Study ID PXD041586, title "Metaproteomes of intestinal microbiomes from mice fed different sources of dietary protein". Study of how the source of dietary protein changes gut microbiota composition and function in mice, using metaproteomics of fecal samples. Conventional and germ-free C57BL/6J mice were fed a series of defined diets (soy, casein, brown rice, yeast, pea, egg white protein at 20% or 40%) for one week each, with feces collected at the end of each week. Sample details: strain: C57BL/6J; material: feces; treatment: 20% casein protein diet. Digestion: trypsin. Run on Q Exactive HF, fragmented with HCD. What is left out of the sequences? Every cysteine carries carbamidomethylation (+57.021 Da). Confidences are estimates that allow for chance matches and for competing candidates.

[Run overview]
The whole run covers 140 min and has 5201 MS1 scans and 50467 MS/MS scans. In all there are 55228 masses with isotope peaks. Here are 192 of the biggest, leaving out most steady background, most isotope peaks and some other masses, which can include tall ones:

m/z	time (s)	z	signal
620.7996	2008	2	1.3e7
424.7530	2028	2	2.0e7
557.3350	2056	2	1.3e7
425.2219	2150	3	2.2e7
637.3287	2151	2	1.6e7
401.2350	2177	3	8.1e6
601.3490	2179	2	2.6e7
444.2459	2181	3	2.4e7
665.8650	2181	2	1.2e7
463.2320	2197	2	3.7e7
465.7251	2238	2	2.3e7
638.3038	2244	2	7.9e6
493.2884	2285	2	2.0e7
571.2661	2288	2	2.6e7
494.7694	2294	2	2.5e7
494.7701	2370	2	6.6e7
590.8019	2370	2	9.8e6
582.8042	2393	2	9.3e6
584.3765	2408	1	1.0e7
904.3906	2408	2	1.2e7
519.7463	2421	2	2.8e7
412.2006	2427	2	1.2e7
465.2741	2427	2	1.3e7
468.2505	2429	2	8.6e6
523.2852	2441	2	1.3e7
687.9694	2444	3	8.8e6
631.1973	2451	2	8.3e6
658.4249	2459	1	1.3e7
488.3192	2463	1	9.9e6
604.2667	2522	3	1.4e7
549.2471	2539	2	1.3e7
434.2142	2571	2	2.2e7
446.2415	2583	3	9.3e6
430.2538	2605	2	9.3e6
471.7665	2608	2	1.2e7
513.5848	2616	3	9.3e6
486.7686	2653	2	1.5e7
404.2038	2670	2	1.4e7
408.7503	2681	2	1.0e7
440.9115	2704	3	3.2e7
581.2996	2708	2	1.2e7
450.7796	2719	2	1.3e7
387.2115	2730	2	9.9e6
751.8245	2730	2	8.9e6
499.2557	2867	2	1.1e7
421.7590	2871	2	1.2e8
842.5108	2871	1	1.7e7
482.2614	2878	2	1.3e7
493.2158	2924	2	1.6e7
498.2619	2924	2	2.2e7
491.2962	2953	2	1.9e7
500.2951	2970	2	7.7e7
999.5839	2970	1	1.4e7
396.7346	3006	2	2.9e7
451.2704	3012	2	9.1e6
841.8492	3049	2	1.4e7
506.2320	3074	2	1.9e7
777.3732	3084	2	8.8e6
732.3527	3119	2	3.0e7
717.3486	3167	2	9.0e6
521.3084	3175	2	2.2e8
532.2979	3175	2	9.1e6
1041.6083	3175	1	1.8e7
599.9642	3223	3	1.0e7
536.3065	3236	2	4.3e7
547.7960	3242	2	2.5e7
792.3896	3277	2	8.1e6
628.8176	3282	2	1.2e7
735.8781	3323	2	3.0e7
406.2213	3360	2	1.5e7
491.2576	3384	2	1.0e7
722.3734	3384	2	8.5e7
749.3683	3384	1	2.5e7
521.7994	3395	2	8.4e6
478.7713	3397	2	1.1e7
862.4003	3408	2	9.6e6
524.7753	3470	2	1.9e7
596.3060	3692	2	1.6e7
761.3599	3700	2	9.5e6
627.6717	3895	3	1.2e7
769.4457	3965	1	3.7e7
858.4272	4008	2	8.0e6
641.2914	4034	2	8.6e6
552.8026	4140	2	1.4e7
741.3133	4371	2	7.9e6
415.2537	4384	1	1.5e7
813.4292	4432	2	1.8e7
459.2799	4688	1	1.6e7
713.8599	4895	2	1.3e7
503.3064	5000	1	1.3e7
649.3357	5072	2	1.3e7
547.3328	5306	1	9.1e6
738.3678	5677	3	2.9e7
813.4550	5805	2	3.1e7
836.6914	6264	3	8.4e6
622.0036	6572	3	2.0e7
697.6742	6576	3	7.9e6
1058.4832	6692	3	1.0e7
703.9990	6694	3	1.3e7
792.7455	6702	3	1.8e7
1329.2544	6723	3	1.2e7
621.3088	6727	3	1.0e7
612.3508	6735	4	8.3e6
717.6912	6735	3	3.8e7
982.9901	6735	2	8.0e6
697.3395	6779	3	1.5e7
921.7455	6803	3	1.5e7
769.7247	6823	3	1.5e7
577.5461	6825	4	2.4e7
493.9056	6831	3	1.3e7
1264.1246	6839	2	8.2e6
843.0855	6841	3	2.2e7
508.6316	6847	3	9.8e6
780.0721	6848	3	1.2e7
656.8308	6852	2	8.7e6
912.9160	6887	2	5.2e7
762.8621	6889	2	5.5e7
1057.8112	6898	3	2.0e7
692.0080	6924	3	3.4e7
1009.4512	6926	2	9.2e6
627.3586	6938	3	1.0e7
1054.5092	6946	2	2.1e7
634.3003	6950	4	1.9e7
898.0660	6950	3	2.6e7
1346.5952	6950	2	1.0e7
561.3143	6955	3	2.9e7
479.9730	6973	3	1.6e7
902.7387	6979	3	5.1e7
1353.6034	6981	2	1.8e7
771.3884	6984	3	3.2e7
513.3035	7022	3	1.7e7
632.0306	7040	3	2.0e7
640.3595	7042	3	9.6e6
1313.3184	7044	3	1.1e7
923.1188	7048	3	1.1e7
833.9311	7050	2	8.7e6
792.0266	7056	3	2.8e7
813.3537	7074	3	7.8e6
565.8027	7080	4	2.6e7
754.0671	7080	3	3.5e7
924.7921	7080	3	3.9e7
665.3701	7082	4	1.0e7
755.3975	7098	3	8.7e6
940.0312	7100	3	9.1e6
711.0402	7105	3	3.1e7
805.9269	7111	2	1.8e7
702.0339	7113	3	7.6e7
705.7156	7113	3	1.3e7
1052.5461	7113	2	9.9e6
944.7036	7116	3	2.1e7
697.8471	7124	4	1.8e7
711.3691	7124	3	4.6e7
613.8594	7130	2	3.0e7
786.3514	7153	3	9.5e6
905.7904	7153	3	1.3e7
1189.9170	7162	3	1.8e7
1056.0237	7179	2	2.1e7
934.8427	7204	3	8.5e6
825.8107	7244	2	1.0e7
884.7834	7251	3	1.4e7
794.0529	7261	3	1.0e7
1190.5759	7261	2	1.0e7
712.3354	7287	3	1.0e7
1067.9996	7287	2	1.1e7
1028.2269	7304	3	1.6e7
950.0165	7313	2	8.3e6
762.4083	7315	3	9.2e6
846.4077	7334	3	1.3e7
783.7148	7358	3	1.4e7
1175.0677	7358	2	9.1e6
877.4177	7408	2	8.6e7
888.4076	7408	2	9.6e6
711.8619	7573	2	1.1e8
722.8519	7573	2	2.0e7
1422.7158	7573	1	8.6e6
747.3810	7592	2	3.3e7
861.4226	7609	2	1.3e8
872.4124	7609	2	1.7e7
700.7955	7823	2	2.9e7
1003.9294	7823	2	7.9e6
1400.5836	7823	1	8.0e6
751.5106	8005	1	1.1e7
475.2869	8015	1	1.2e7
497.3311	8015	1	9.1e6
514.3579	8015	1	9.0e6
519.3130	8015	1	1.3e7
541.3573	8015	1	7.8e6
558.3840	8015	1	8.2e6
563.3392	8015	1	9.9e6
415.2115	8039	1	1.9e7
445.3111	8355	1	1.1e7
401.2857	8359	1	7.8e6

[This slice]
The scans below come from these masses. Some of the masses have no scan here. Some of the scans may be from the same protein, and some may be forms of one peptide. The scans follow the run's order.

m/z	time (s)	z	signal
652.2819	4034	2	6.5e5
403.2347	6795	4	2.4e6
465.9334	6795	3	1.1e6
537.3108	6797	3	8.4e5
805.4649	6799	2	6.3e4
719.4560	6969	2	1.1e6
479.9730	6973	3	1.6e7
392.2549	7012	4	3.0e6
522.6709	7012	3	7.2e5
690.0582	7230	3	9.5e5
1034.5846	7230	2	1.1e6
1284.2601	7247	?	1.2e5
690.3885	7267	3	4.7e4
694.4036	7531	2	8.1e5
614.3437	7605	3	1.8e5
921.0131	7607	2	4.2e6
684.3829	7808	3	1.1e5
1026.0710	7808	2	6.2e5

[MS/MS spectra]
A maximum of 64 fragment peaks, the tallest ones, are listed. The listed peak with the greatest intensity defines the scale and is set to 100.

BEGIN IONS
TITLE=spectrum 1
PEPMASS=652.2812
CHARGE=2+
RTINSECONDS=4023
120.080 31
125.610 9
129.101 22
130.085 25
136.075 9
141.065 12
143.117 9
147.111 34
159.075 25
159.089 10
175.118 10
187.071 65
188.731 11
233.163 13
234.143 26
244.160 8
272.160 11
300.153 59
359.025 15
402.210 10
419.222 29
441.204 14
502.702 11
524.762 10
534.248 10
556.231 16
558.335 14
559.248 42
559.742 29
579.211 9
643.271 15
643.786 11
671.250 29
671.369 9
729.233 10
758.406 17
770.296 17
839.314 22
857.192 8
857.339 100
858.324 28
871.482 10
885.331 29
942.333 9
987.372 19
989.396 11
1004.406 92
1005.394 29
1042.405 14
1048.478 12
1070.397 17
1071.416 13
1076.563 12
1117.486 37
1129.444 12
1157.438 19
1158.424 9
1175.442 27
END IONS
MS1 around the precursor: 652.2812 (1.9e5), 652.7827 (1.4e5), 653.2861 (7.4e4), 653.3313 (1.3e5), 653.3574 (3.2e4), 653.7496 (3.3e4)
Peptide call: GELFWDDGQSK with a sodium ion in place of a proton (+21.982 Da); the site is not settled
Assignment confidence: 90%
Not ruled out: none
Peak labels: {"y1": 147.111, "y2": 234.143, "y4": 419.222, "y5": 556.231, "y6": 671.250, "y7": 857.339, "y8": 1004.406, "y8²⁺": 502.702, "y9": 1117.486, "y9²⁺": 559.248, "b2": 187.071, "b3": 300.153, "b7": 885.331, "b9": 1070.397, "b10": 1157.438, "y1-H2O": 129.101, "y1-NH3": 130.085, "y7-H2O": 839.314, "y8-NH3": 987.372, "a2": 159.075, "a3": 272.160, "a10": 1129.444, "prec-H2O²⁺": 643.271, "imm F": 120.080, "imm W": 159.089}

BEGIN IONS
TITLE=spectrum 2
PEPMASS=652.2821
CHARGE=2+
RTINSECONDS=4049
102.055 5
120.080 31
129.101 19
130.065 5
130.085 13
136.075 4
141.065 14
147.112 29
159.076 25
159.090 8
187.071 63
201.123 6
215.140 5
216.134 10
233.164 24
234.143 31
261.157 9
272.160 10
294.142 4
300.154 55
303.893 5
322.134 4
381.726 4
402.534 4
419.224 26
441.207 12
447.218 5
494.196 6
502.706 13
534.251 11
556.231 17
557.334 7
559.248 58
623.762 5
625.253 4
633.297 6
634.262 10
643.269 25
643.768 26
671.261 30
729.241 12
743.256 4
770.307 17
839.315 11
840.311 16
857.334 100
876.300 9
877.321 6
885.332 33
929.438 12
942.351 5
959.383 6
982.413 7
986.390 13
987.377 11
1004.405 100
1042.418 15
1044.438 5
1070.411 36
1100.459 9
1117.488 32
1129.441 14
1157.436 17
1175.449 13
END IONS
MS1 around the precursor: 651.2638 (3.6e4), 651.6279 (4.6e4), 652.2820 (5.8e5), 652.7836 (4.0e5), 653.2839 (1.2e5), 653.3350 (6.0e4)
Same precursor as scan 1 and at about the same time. A modification may sit on another residue here, which would move the fragments between the two sites. Recurring here: scan 1's y2, y4, y6, y7, y8, y8²⁺, y9 and y9²⁺.
Peptide call: GELFWDDGQSK and a sodium ion in place of a proton (+21.982 Da), position not fixed by the fragments
Assignment confidence: 90%
Not ruled out: none
Peak labels: {"y1": 147.112, "y2": 234.143, "y4": 419.224, "y5": 534.251, "y6": 671.261, "y7": 857.334, "y8": 1004.405, "y8²⁺": 502.706, "y9": 1117.488, "y9²⁺": 559.248, "y10²⁺": 623.762, "b2": 187.071, "b3": 300.154, "b4": 447.218, "b5": 633.297, "b6": 770.307, "b7": 885.332, "b8": 942.351, "b9": 1070.411, "b10": 1157.436, "y1-H2O": 129.101, "y1-NH3": 130.085, "y2-H2O": 216.134, "y7-H2O": 839.315, "y7-NH3": 840.311, "y8-H2O": 986.390, "y8-NH3": 987.377, "y8-NH3²⁺": 494.196, "y9-NH3": 1100.459, "a2": 159.076, "a3": 272.160, "a9": 1042.418, "prec-H2O²⁺": 643.269, "prec-NH3²⁺": 643.768, "internal LF-CO": 233.164, "internal LF": 261.157, "imm E": 102.055, "imm F": 120.080, "imm W": 159.090}

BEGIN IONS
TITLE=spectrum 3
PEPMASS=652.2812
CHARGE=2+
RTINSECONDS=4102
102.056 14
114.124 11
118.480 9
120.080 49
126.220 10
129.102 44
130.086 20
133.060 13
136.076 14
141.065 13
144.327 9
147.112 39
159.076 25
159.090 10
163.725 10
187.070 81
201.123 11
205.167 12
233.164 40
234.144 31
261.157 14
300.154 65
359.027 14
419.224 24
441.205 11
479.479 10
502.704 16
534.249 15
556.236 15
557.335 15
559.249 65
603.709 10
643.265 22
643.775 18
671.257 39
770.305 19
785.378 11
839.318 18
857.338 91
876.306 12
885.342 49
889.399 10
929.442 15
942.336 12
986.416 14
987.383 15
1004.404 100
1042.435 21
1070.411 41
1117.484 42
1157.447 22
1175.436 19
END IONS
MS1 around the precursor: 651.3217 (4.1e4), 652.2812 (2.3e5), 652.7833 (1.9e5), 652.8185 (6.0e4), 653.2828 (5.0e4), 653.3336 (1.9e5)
The same precursor as scan 1. A modification may sit on another residue here, which would move the fragments between the two sites. Shared peaks include that scan's y2, y4, y6, y7, y8, y8²⁺, y9 and y9²⁺.
Peptide call: GELFWDDGQSK plus a sodium ion in place of a proton (+21.982 Da), site not determined
Assignment confidence: 90%
Not ruled out: none
Peak labels: {"y1": 147.112, "y2": 234.144, "y4": 419.224, "y5": 534.249, "y6": 671.257, "y7": 857.338, "y8": 1004.404, "y8²⁺": 502.704, "y9": 1117.484, "y9²⁺": 559.249, "b2": 187.070, "b3": 300.154, "b6": 770.305, "b7": 885.342, "b9": 1070.411, "b10": 1157.447, "y1-H2O": 129.102, "y1-NH3": 130.086, "y7-H2O": 839.318, "y8-NH3": 987.383, "a2": 159.076, "internal LF-CO": 233.164, "internal LF": 261.157, "imm E": 102.056, "imm F": 120.080, "imm W": 159.090}

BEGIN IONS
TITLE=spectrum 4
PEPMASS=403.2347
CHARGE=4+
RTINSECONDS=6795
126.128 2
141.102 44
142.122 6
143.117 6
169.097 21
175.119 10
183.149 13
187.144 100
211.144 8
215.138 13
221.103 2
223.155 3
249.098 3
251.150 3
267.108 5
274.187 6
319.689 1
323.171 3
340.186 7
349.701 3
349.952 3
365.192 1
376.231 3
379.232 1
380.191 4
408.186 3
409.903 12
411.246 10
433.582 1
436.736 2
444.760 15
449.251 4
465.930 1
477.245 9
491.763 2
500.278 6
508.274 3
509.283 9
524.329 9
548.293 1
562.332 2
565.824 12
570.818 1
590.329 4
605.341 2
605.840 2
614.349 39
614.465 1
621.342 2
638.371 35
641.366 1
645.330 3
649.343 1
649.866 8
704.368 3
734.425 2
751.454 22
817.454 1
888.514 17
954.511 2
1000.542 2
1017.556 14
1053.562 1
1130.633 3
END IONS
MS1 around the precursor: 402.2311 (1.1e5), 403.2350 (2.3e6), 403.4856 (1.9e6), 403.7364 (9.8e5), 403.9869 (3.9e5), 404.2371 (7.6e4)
Peptide call: TLPAPLEHINLHVR
Assignment confidence: 99%
Not ruled out: none
Peak labels: {"y1": 175.119, "y2": 274.187, "y3": 411.246, "y4": 524.329, "y5": 638.371, "y5²⁺": 319.689, "y6": 751.454, "y6²⁺": 376.231, "y7": 888.514, "y7²⁺": 444.760, "y8": 1017.556, "y8²⁺": 509.283, "y9": 1130.633, "y9²⁺": 565.824, "y10²⁺": 614.349, "y10³⁺": 409.903, "y11²⁺": 649.866, "y11³⁺": 433.582, "y12³⁺": 465.930, "y12⁴⁺": 349.701, "b2": 215.138, "y5-NH3": 621.342, "y6-NH3": 734.425, "y8-H2O²⁺": 500.278, "y10-H2O²⁺": 605.341, "y10-NH3²⁺": 605.840, "a2": 187.144, "internal PA-CO": 141.102, "internal PA": 169.097, "internal LP-CO": 183.149, "internal LP": 211.144, "internal HI-CO": 223.155, "internal EH-H2O": 249.098, "internal HI": 251.150, "internal EH": 267.108, "internal PLE": 340.186, "internal HIN": 365.192, "internal LPAP": 379.232, "internal LEH": 380.191, "internal PLEH": 477.245, "internal PAPLE": 508.274, "internal PLEHI": 590.329, "internal PAPLEH": 645.330, "internal PLEHIN": 704.368, "y12⁴⁺ iso1": 349.952}

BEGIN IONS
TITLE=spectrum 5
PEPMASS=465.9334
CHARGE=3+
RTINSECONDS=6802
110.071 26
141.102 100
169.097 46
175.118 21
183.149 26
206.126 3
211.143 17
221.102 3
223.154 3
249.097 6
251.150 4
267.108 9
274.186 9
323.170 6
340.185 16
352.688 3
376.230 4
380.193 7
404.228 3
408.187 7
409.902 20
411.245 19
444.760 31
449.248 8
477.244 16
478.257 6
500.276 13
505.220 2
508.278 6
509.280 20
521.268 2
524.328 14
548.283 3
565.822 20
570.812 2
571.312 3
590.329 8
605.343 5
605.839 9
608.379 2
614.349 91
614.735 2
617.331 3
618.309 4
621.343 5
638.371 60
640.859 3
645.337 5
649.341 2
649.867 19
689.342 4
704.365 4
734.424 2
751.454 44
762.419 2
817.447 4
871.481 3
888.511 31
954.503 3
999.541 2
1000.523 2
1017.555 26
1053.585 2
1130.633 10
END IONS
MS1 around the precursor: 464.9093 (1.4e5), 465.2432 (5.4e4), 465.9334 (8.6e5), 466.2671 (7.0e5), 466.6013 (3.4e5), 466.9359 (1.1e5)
Against scan 4, the neutral mass is about 214.13 Da lighter. The two peak together, so the shorter may have broken off the longer in the ion source. The peaks in common include scan 4's y7²⁺, y8, y8²⁺, y9, y9²⁺, y10²⁺, y10³⁺ and y11²⁺.
Peptide call: PAPLEHINLHVR
Assignment confidence: 99%
Not ruled out: none
Peak labels: {"y1": 175.118, "y2": 274.186, "y3": 411.245, "y3²⁺": 206.126, "y4": 524.328, "y5": 638.371, "y6": 751.454, "y6²⁺": 376.230, "y7": 888.511, "y7²⁺": 444.760, "y8": 1017.555, "y8²⁺": 509.280, "y9": 1130.633, "y9²⁺": 565.822, "y10²⁺": 614.349, "y10³⁺": 409.902, "y11²⁺": 649.867, "b2": 169.097, "b5": 508.278, "b6": 645.337, "b6²⁺": 323.170, "y5-NH3": 621.343, "y6-NH3": 734.424, "y7-NH3": 871.481, "y8-H2O": 999.541, "y8-NH3": 1000.523, "y8-H2O²⁺": 500.276, "y10-H2O²⁺": 605.343, "y10-NH3²⁺": 605.839, "y11-H2O²⁺": 640.859, "a2": 141.102, "internal PL-CO": 183.149, "internal PL": 211.143, "internal HI-CO": 223.154, "internal EH-H2O": 249.097, "internal HI": 251.150, "internal EH": 267.108, "internal PLE": 340.185, "internal LEH": 380.193, "internal PLEH": 477.244, "internal PLEHI": 590.329, "internal PLEHIN": 704.365, "imm H": 110.071}

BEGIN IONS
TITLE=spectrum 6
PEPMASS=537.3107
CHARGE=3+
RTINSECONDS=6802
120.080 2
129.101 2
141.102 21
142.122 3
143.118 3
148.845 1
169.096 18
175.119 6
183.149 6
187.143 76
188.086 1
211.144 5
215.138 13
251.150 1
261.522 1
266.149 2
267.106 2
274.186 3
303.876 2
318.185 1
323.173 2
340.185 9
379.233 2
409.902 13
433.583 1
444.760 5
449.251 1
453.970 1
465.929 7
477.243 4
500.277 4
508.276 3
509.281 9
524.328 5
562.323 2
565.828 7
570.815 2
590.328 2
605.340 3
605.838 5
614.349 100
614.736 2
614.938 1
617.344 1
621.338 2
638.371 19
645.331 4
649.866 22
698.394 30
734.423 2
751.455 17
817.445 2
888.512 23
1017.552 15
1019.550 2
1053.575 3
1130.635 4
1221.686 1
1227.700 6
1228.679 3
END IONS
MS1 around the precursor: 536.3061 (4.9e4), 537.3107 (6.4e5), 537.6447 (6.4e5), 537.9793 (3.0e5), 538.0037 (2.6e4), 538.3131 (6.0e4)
The same neutral mass as scan 4, at another charge and at about the same time. Recurring here: scan 4's y8, y8²⁺, y9, y9²⁺, y10²⁺, y11²⁺, y11³⁺ and y12³⁺.
Peptide call: TLPAPLEHINLHVR
Assignment confidence: 99%
Not ruled out: none
Peak labels: {"y1": 175.119, "y2": 274.186, "y4": 524.328, "y5": 638.371, "y6": 751.455, "y7": 888.512, "y7²⁺": 444.760, "y8": 1017.552, "y8²⁺": 509.281, "y9": 1130.635, "y9²⁺": 565.828, "y10": 1227.700, "y10²⁺": 614.349, "y11²⁺": 649.866, "y11³⁺": 433.583, "y12²⁺": 698.394, "y12³⁺": 465.929, "b2": 215.138, "y5-NH3": 621.338, "y6-NH3": 734.423, "y8-H2O²⁺": 500.277, "y10-H2O²⁺": 605.340, "y10-NH3²⁺": 605.838, "a2": 187.143, "internal PA-CO": 141.102, "internal PA": 169.096, "internal LP-CO": 183.149, "internal LP": 211.144, "internal HI": 251.150, "internal PAP": 266.149, "internal EH": 267.106, "internal PLE": 340.185, "internal LPAP": 379.233, "internal PLEH": 477.243, "internal PAPLE": 508.276, "internal PLEHI": 590.328, "internal PAPLEH": 645.331}

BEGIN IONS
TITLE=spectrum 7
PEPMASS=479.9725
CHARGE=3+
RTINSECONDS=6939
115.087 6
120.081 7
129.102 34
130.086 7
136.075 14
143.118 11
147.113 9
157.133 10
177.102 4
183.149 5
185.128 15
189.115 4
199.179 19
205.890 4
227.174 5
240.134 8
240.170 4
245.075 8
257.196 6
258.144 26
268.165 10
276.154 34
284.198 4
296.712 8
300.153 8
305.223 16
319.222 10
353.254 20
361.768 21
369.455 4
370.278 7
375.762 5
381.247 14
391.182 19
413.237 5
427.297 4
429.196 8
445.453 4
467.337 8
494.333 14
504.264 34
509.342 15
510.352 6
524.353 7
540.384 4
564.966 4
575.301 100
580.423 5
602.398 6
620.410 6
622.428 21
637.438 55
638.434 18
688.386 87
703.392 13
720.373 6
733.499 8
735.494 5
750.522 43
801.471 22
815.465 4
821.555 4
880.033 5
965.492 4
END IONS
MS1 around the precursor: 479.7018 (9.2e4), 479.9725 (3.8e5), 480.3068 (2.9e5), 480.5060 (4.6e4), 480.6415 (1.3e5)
Peptide call: KKPLGLLIALDEK
Assignment confidence: 99%
Not ruled out: none
Peak labels: {"y1": 147.113, "y2": 276.154, "y3": 391.182, "y4": 504.264, "y5": 575.301, "y6": 688.386, "y7": 801.471, "b2": 257.196, "b2²⁺": 129.102, "b4": 467.337, "b5": 524.353, "b6": 637.438, "b6²⁺": 319.222, "b7": 750.522, "b7²⁺": 375.762, "y1-NH3": 130.086, "y2-H2O": 258.144, "b2-NH3": 240.170, "b6-NH3": 620.410, "b7-NH3": 733.499, "internal IA-CO": 157.133, "internal IA": 185.128, "internal LL-CO": 199.179, "internal LL": 227.174, "internal DE": 245.075, "internal PLG": 268.165, "internal LGL": 284.198, "internal ALD": 300.153, "internal PLGL": 381.247, "internal IALD": 413.237, "internal ALDE": 429.196, "internal PLGLL": 494.333}

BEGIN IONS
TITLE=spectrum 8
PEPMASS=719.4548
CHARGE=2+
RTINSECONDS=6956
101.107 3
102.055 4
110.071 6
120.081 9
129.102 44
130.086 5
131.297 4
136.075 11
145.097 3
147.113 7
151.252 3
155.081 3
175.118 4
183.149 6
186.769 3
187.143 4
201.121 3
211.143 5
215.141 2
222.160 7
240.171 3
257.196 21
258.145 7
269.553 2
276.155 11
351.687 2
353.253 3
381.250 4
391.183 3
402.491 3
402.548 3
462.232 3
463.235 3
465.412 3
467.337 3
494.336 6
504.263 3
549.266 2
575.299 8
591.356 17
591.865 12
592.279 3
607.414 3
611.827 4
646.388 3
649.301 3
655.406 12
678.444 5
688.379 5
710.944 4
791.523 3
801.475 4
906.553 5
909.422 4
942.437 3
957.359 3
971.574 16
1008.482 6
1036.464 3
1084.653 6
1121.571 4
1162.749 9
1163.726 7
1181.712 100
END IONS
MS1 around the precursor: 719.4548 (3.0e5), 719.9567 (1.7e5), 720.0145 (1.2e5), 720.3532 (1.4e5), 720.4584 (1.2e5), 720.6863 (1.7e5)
The same neutral mass as scan 7, in a different charge state and at about the same time. Recurring here: that scan's b4, y1, y2, y3, y4, y5, y6 and y7.
Peptide call: KKPLGLLIALDEK
Assignment confidence: 99%
Not ruled out: none
Peak labels: {"y1": 147.113, "y2": 276.155, "y3": 391.183, "y4": 504.263, "y5": 575.299, "y6": 688.379, "y7": 801.475, "y9": 971.574, "y10": 1084.653, "y11": 1181.712, "y11²⁺": 591.356, "y12²⁺": 655.406, "b2": 257.196, "b4": 467.337, "b11": 1162.749, "y1-H2O": 129.102, "y1-NH3": 130.086, "y2-H2O": 258.145, "y11-H2O": 1163.726, "b2-NH3": 240.171, "a1": 101.107, "prec-NH3²⁺": 710.944, "internal PL-CO": 183.149, "internal PL": 211.143, "internal PLGL": 381.250, "internal PLGLL": 494.336, "internal PLGLLI": 607.414, "imm E": 102.055}

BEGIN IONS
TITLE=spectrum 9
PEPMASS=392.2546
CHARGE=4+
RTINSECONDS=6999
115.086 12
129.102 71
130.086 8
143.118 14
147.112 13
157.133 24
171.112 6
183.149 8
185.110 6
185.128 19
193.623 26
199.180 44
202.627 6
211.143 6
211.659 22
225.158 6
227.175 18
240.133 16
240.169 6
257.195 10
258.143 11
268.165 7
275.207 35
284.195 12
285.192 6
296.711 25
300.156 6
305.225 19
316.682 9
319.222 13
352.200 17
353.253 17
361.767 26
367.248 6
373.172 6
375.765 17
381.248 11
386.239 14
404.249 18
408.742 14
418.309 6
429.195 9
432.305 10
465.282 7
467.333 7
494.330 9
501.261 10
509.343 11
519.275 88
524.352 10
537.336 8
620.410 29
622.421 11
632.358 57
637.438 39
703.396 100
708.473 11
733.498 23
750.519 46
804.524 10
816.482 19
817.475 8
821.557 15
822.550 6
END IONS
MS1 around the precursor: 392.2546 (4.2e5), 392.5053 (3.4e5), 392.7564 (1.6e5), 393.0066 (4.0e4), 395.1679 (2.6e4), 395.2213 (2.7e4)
Compared with scan 7, the neutral mass is about 128.09 Da heavier. Recurring here: that scan's b2²⁺, b4, b5, b6, b6²⁺, b7, b7²⁺ and y1. Moved by the same mass: that scan's y2 to 404.249 (y3 here), y3 to 519.275 (y4 here), y4 to 632.358 (y5 here), y5 to 703.396 (y6 here), y6 to 816.482 (y7 here).
Peptide call: KKPLGLLIALDEKK
Assignment confidence: 99%
Not ruled out: none
Peak labels: {"y1": 147.112, "y2": 275.207, "y3": 404.249, "y3²⁺": 202.627, "y4": 519.275, "y5": 632.358, "y5²⁺": 316.682, "y6": 703.396, "y6²⁺": 352.200, "y7": 816.482, "y7²⁺": 408.742, "y8²⁺": 465.282, "b2": 257.195, "b2²⁺": 129.102, "b4": 467.333, "b5": 524.352, "b6": 637.438, "b6²⁺": 319.222, "b7": 750.519, "b7²⁺": 375.765, "b8²⁺": 432.305, "y1-NH3": 130.086, "y3-H2O": 386.239, "y3-H2O²⁺": 193.623, "y4-H2O": 501.261, "b2-NH3": 240.169, "b6-NH3": 620.410, "b7-NH3": 733.498, "b7-NH3²⁺": 367.248, "internal LG-CO": 143.118, "internal IA-CO": 157.133, "internal LG": 171.112, "internal PL-CO": 183.149, "internal IA": 185.128, "internal LL-CO": 199.180, "internal PL": 211.143, "internal LL": 227.175, "internal EK-H2O": 240.133, "internal EK": 258.143, "internal PLG": 268.165, "internal LGL": 284.195, "internal ALD": 300.156, "internal DEK": 373.172, "internal PLGL": 381.248, "internal ALDE": 429.195, "internal PLGLL": 494.330}

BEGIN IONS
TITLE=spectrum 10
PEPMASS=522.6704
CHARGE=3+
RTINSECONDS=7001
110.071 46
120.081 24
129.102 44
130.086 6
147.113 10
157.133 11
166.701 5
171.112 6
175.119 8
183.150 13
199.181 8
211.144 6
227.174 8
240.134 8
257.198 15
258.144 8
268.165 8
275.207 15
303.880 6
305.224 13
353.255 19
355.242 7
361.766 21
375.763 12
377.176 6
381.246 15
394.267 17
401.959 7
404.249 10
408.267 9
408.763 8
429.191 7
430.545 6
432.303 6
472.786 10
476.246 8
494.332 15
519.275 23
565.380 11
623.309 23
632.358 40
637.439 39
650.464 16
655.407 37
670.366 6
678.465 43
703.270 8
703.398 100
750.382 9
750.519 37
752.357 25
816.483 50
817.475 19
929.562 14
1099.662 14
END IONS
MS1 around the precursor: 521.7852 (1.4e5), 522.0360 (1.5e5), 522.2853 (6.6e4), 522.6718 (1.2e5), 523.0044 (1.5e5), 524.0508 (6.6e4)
The same neutral mass as scan 9, in a different charge state and at about the same time. Shared peaks include scan 9's b8²⁺, y1, y2, y3, y4, y5, y6 and y7.
Peptide call: KKPLGLLIALDEKK
Assignment confidence: 99%
Not ruled out: none
Peak labels: {"y1": 147.113, "y2": 275.207, "y3": 404.249, "y4": 519.275, "y5": 632.358, "y6": 703.398, "y7": 816.483, "y8": 929.562, "y10": 1099.662, "y12²⁺": 655.407, "b2": 257.198, "b2²⁺": 129.102, "b6": 637.439, "b7": 750.519, "b7²⁺": 375.763, "b8²⁺": 432.303, "y1-NH3": 130.086, "internal LG": 171.112, "internal PL-CO": 183.150, "internal LL-CO": 199.181, "internal PL": 211.144, "internal LL": 227.174, "internal EK-H2O": 240.134, "internal EK": 258.144, "internal PLG": 268.165, "internal PLGL": 381.246, "internal PLGLL": 494.332}

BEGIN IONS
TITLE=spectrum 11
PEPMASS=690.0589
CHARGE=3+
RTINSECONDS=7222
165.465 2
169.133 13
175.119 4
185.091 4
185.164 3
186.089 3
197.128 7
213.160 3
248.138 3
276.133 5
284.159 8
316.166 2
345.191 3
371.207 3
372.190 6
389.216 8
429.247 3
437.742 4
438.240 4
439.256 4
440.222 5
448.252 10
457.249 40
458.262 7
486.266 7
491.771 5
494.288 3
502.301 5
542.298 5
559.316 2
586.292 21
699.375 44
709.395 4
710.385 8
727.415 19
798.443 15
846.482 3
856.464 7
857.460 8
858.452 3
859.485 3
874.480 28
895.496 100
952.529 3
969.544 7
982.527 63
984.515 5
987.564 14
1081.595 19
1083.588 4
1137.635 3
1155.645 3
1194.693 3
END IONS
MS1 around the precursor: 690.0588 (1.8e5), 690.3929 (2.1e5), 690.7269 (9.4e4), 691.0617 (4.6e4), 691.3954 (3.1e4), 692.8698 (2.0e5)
Peptide call: QFLLGPAFLVSPVLEPNAR
Assignment confidence: 99%
Not ruled out: none
Peak labels: {"y1": 175.119, "y4": 457.249, "y5": 586.292, "y6": 699.375, "y7": 798.443, "y8": 895.496, "y8²⁺": 448.252, "y9": 982.527, "y9²⁺": 491.771, "y10": 1081.595, "b2": 276.133, "b3": 389.216, "b4": 502.301, "b5": 559.316, "b7": 727.415, "b8": 874.480, "b9": 987.564, "y4-NH3": 440.222, "b3-H2O": 371.207, "b3-NH3": 372.190, "b5-NH3": 542.298, "b7-H2O": 709.395, "b7-NH3": 710.385, "b8-H2O": 856.464, "b8-NH3": 857.460, "b9-H2O": 969.544, "b11-H2O": 1155.645, "a2": 248.138, "a8": 846.482, "internal PV-CO": 169.133, "internal SP": 185.091, "internal LV-CO": 185.164, "internal NA": 186.089, "internal PV": 197.128, "internal LV": 213.160, "internal VSP": 284.159, "internal PAF": 316.166, "internal PAFL": 429.247, "internal PVLE": 439.256}

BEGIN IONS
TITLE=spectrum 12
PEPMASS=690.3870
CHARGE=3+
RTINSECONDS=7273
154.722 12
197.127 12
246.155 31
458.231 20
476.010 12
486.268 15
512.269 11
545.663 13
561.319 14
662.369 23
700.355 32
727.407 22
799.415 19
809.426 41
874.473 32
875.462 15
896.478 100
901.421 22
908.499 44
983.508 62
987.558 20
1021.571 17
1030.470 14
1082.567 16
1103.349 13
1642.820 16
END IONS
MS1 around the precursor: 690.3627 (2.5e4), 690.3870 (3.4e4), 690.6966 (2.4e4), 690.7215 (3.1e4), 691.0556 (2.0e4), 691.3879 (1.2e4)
Relative to scan 11, this peptide measures about 0.98 Da heavier. Shared peaks include that scan's b7, b8 and b9. Moved by the same mass: scan 11's y4 to 458.231, y6 to 700.355, y7 to 799.415, y8 to 896.478, y9 to 983.508.
Peptide call: QFLLGPAFLVSPVLEPN[Deamidated]AR
Assignment confidence: 98%
Not ruled out: none
Peak labels: {"y2": 246.155, "y4": 458.231, "y6": 700.355, "y7": 799.415, "y8": 896.478, "y9": 983.508, "y10": 1082.567, "b7": 727.407, "b8": 874.473, "b9": 987.558, "internal PV": 197.127}

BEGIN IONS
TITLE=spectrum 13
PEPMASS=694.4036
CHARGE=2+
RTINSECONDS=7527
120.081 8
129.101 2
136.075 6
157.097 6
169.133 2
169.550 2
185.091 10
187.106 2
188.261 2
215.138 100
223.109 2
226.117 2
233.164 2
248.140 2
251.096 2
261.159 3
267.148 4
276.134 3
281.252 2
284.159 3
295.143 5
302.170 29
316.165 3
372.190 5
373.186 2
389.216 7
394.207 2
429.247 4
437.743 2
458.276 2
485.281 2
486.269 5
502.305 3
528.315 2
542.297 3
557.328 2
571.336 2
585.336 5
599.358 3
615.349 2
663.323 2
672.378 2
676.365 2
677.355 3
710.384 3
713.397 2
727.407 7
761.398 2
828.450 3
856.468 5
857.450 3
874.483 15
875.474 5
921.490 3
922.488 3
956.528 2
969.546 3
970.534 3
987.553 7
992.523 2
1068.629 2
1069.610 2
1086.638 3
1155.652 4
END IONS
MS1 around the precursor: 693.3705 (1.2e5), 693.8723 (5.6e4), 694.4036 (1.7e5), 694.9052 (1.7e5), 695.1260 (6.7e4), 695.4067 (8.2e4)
Against scan 11, the neutral mass is about 680.36 Da lighter. Shared peaks include scan 11's b2, b3, b4, b7, b8 and b9. Moved by the same mass: that scan's y8 to 215.138 (y2 here), y9 to 302.170 (y3 here).
Peptide call: QFLLGPAFLVSPV
Assignment confidence: 99%
Not ruled out: none
Peak labels: {"y2": 215.138, "y3": 302.170, "b2": 276.134, "b3": 389.216, "b4": 502.305, "b7": 727.407, "b8": 874.483, "b9": 987.553, "b10": 1086.638, "y3-H2O": 284.159, "b3-NH3": 372.190, "b4-NH3": 485.281, "b5-NH3": 542.297, "b7-NH3": 710.384, "b8-H2O": 856.468, "b8-NH3": 857.450, "b9-H2O": 969.546, "b9-NH3": 970.534, "b10-H2O": 1068.629, "b10-NH3": 1069.610, "b11-H2O": 1155.652, "a2": 248.140, "internal SP-CO": 157.097, "internal SP": 185.091, "internal VS": 187.106, "internal GPA": 226.117, "internal FL-CO": 233.164, "internal FL": 261.159, "internal PAF": 316.165, "internal GPAF": 373.186, "internal PAFL": 429.247, "internal PAFLV": 528.315, "internal PAFLVS": 615.349, "imm F": 120.081}

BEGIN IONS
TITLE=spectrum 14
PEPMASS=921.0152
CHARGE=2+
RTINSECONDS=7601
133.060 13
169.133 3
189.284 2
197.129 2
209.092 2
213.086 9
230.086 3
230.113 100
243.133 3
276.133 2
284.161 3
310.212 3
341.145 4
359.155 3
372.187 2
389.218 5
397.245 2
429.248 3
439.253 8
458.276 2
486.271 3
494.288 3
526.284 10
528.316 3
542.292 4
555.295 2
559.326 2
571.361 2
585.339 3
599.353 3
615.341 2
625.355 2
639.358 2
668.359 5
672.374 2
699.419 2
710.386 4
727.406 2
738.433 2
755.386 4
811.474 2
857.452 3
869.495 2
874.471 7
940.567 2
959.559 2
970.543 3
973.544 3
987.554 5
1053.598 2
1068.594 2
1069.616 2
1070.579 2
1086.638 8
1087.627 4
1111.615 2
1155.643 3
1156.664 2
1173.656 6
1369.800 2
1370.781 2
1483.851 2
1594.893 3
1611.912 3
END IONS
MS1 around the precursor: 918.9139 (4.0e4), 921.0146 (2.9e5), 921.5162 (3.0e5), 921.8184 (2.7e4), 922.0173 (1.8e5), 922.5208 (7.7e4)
Compared with scan 11, this peptide measures about 227.14 Da lighter. The peaks in common include scan 11's b2, b3, b5, b7, b8 and b9. Shifted by that mass: scan 11's y4 to 230.113 (y2 here), y5 to 359.155 (y3 here), y8 to 668.359 (y6 here), y9 to 755.386 (y7 here).
Peptide call: QFLLGPAFLVSPVLEPN
Assignment confidence: 99%
Not ruled out: none
Peak labels: {"y1": 133.060, "y2": 230.113, "y3": 359.155, "y6": 668.359, "y7": 755.386, "b2": 276.133, "b3": 389.218, "b5": 559.326, "b7": 727.406, "b8": 874.471, "b9": 987.554, "b10": 1086.638, "b11": 1173.656, "b13": 1369.800, "b15": 1611.912, "y2-NH3": 213.086, "y3-H2O": 341.145, "b3-NH3": 372.187, "b5-NH3": 542.292, "b6-NH3": 639.358, "b7-NH3": 710.386, "b8-NH3": 857.452, "b9-NH3": 970.543, "b10-NH3": 1069.616, "b11-H2O": 1155.643, "b15-NH3": 1594.893, "a7": 699.419, "internal PV-CO": 169.133, "internal PV": 197.129, "internal LE": 243.133, "internal VSP": 284.161, "internal PVL": 310.212, "internal LVSP": 397.245, "internal PAFL": 429.248, "internal PVLE": 439.253, "internal PAFLV": 528.316}

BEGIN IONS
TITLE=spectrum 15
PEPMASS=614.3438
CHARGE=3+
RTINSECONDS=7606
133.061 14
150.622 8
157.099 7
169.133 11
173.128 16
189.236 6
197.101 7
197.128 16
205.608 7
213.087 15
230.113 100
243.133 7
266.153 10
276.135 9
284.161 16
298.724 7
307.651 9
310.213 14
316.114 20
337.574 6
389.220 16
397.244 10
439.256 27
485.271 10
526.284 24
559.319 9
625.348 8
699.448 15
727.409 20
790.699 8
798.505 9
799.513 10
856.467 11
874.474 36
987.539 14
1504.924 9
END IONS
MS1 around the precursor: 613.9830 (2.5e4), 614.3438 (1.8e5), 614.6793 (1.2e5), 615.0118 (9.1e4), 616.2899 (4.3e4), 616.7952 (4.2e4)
Same neutral mass as scan 14, in a different charge state and at about the same time. The peaks in common include that scan's b2, b3, b5, b7, b8, y1 and y2.
Peptide call: QFLLGPAFLVSPVLEPN
Assignment confidence: 90%
Not ruled out: none
Peak labels: {"y1": 133.061, "y2": 230.113, "b2": 276.135, "b3": 389.220, "b5": 559.319, "b7": 727.409, "b8": 874.474, "y2-NH3": 213.087, "b4-NH3": 485.271, "b8-H2O": 856.467, "internal PV-CO": 169.133, "internal PV": 197.128, "internal LE": 243.133, "internal VSP": 284.161, "internal PVL": 310.213, "internal LVSP": 397.244, "internal PVLE": 439.256}

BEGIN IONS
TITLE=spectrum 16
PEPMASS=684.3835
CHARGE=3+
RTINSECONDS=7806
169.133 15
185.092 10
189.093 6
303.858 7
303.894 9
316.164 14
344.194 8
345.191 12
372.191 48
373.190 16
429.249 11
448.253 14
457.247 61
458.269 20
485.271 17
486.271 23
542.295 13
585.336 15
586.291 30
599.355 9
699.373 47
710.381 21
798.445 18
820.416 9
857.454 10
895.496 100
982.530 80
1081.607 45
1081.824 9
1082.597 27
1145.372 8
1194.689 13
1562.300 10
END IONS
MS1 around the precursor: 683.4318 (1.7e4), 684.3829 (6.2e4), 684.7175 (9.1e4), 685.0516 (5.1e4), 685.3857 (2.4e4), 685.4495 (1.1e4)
Relative to scan 11, the neutral mass is about 17.03 Da lighter. The peaks in common include scan 11's y4, y5, y6, y7, y8, y8²⁺, y9 and y10. Moved by the same mass: scan 11's b3 to 372.191, b4 to 485.271, b5 to 542.295, b7 to 710.381, b8 to 857.454.
Peptide call: [Gln->pyro-Glu]-QFLLGPAFLVSPVLEPNAR
Assignment confidence: 99%
Not ruled out: none
Peak labels: {"y4": 457.247, "y5": 586.291, "y6": 699.373, "y7": 798.445, "y8": 895.496, "y8²⁺": 448.253, "y9": 982.530, "y10": 1081.607, "y11": 1194.689, "b3": 372.191, "b4": 485.271, "b5": 542.295, "b7": 710.381, "b8": 857.454, "a3": 344.194, "internal SP": 185.092, "internal PAF": 316.164, "internal PAFL": 429.249}

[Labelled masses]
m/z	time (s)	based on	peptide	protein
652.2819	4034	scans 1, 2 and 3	GELFWDDGQSK and a sodium ion in place of a proton (+21.982 Da), position not fixed by the fragments	Mgam
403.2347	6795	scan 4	TLPAPLEHINLHVR	Mgam
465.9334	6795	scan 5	PAPLEHINLHVR	Mgam
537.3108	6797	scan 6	TLPAPLEHINLHVR	Mgam
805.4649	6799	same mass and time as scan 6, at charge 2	TLPAPLEHINLHVR	Mgam
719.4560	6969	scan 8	KKPLGLLIALDEK	Mgam
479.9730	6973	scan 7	KKPLGLLIALDEK	Mgam
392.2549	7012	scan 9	KKPLGLLIALDEKK	Mgam
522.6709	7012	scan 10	KKPLGLLIALDEKK	Mgam
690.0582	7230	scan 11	QFLLGPAFLVSPVLEPNAR	Mgam
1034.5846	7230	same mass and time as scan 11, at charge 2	QFLLGPAFLVSPVLEPNAR	Mgam
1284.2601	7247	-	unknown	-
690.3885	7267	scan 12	QFLLGPAFLVSPVLEPN[Deamidated]AR	Mgam
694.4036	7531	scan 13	QFLLGPAFLVSPV	Mgam
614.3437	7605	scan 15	QFLLGPAFLVSPVLEPN	Mgam
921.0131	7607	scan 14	QFLLGPAFLVSPVLEPN	Mgam
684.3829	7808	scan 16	[Gln->pyro-Glu]-QFLLGPAFLVSPVLEPNAR	Mgam
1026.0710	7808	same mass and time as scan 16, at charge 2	[Gln->pyro-Glu]-QFLLGPAFLVSPVLEPNAR	Mgam

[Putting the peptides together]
- Scans 1, 2, 3, 4, 5, 6, 7, 8, 9, 10, 11, 12, 13, 14, 15 and 16: 8 peptides of Sucrase-isomaltase, intestinal (Mgam, A0A571BF69, Mus musculus). These scans cover residues 1627-1645, 1672-1685, 1704-1717 and 1721-1731 of its 3616 residues.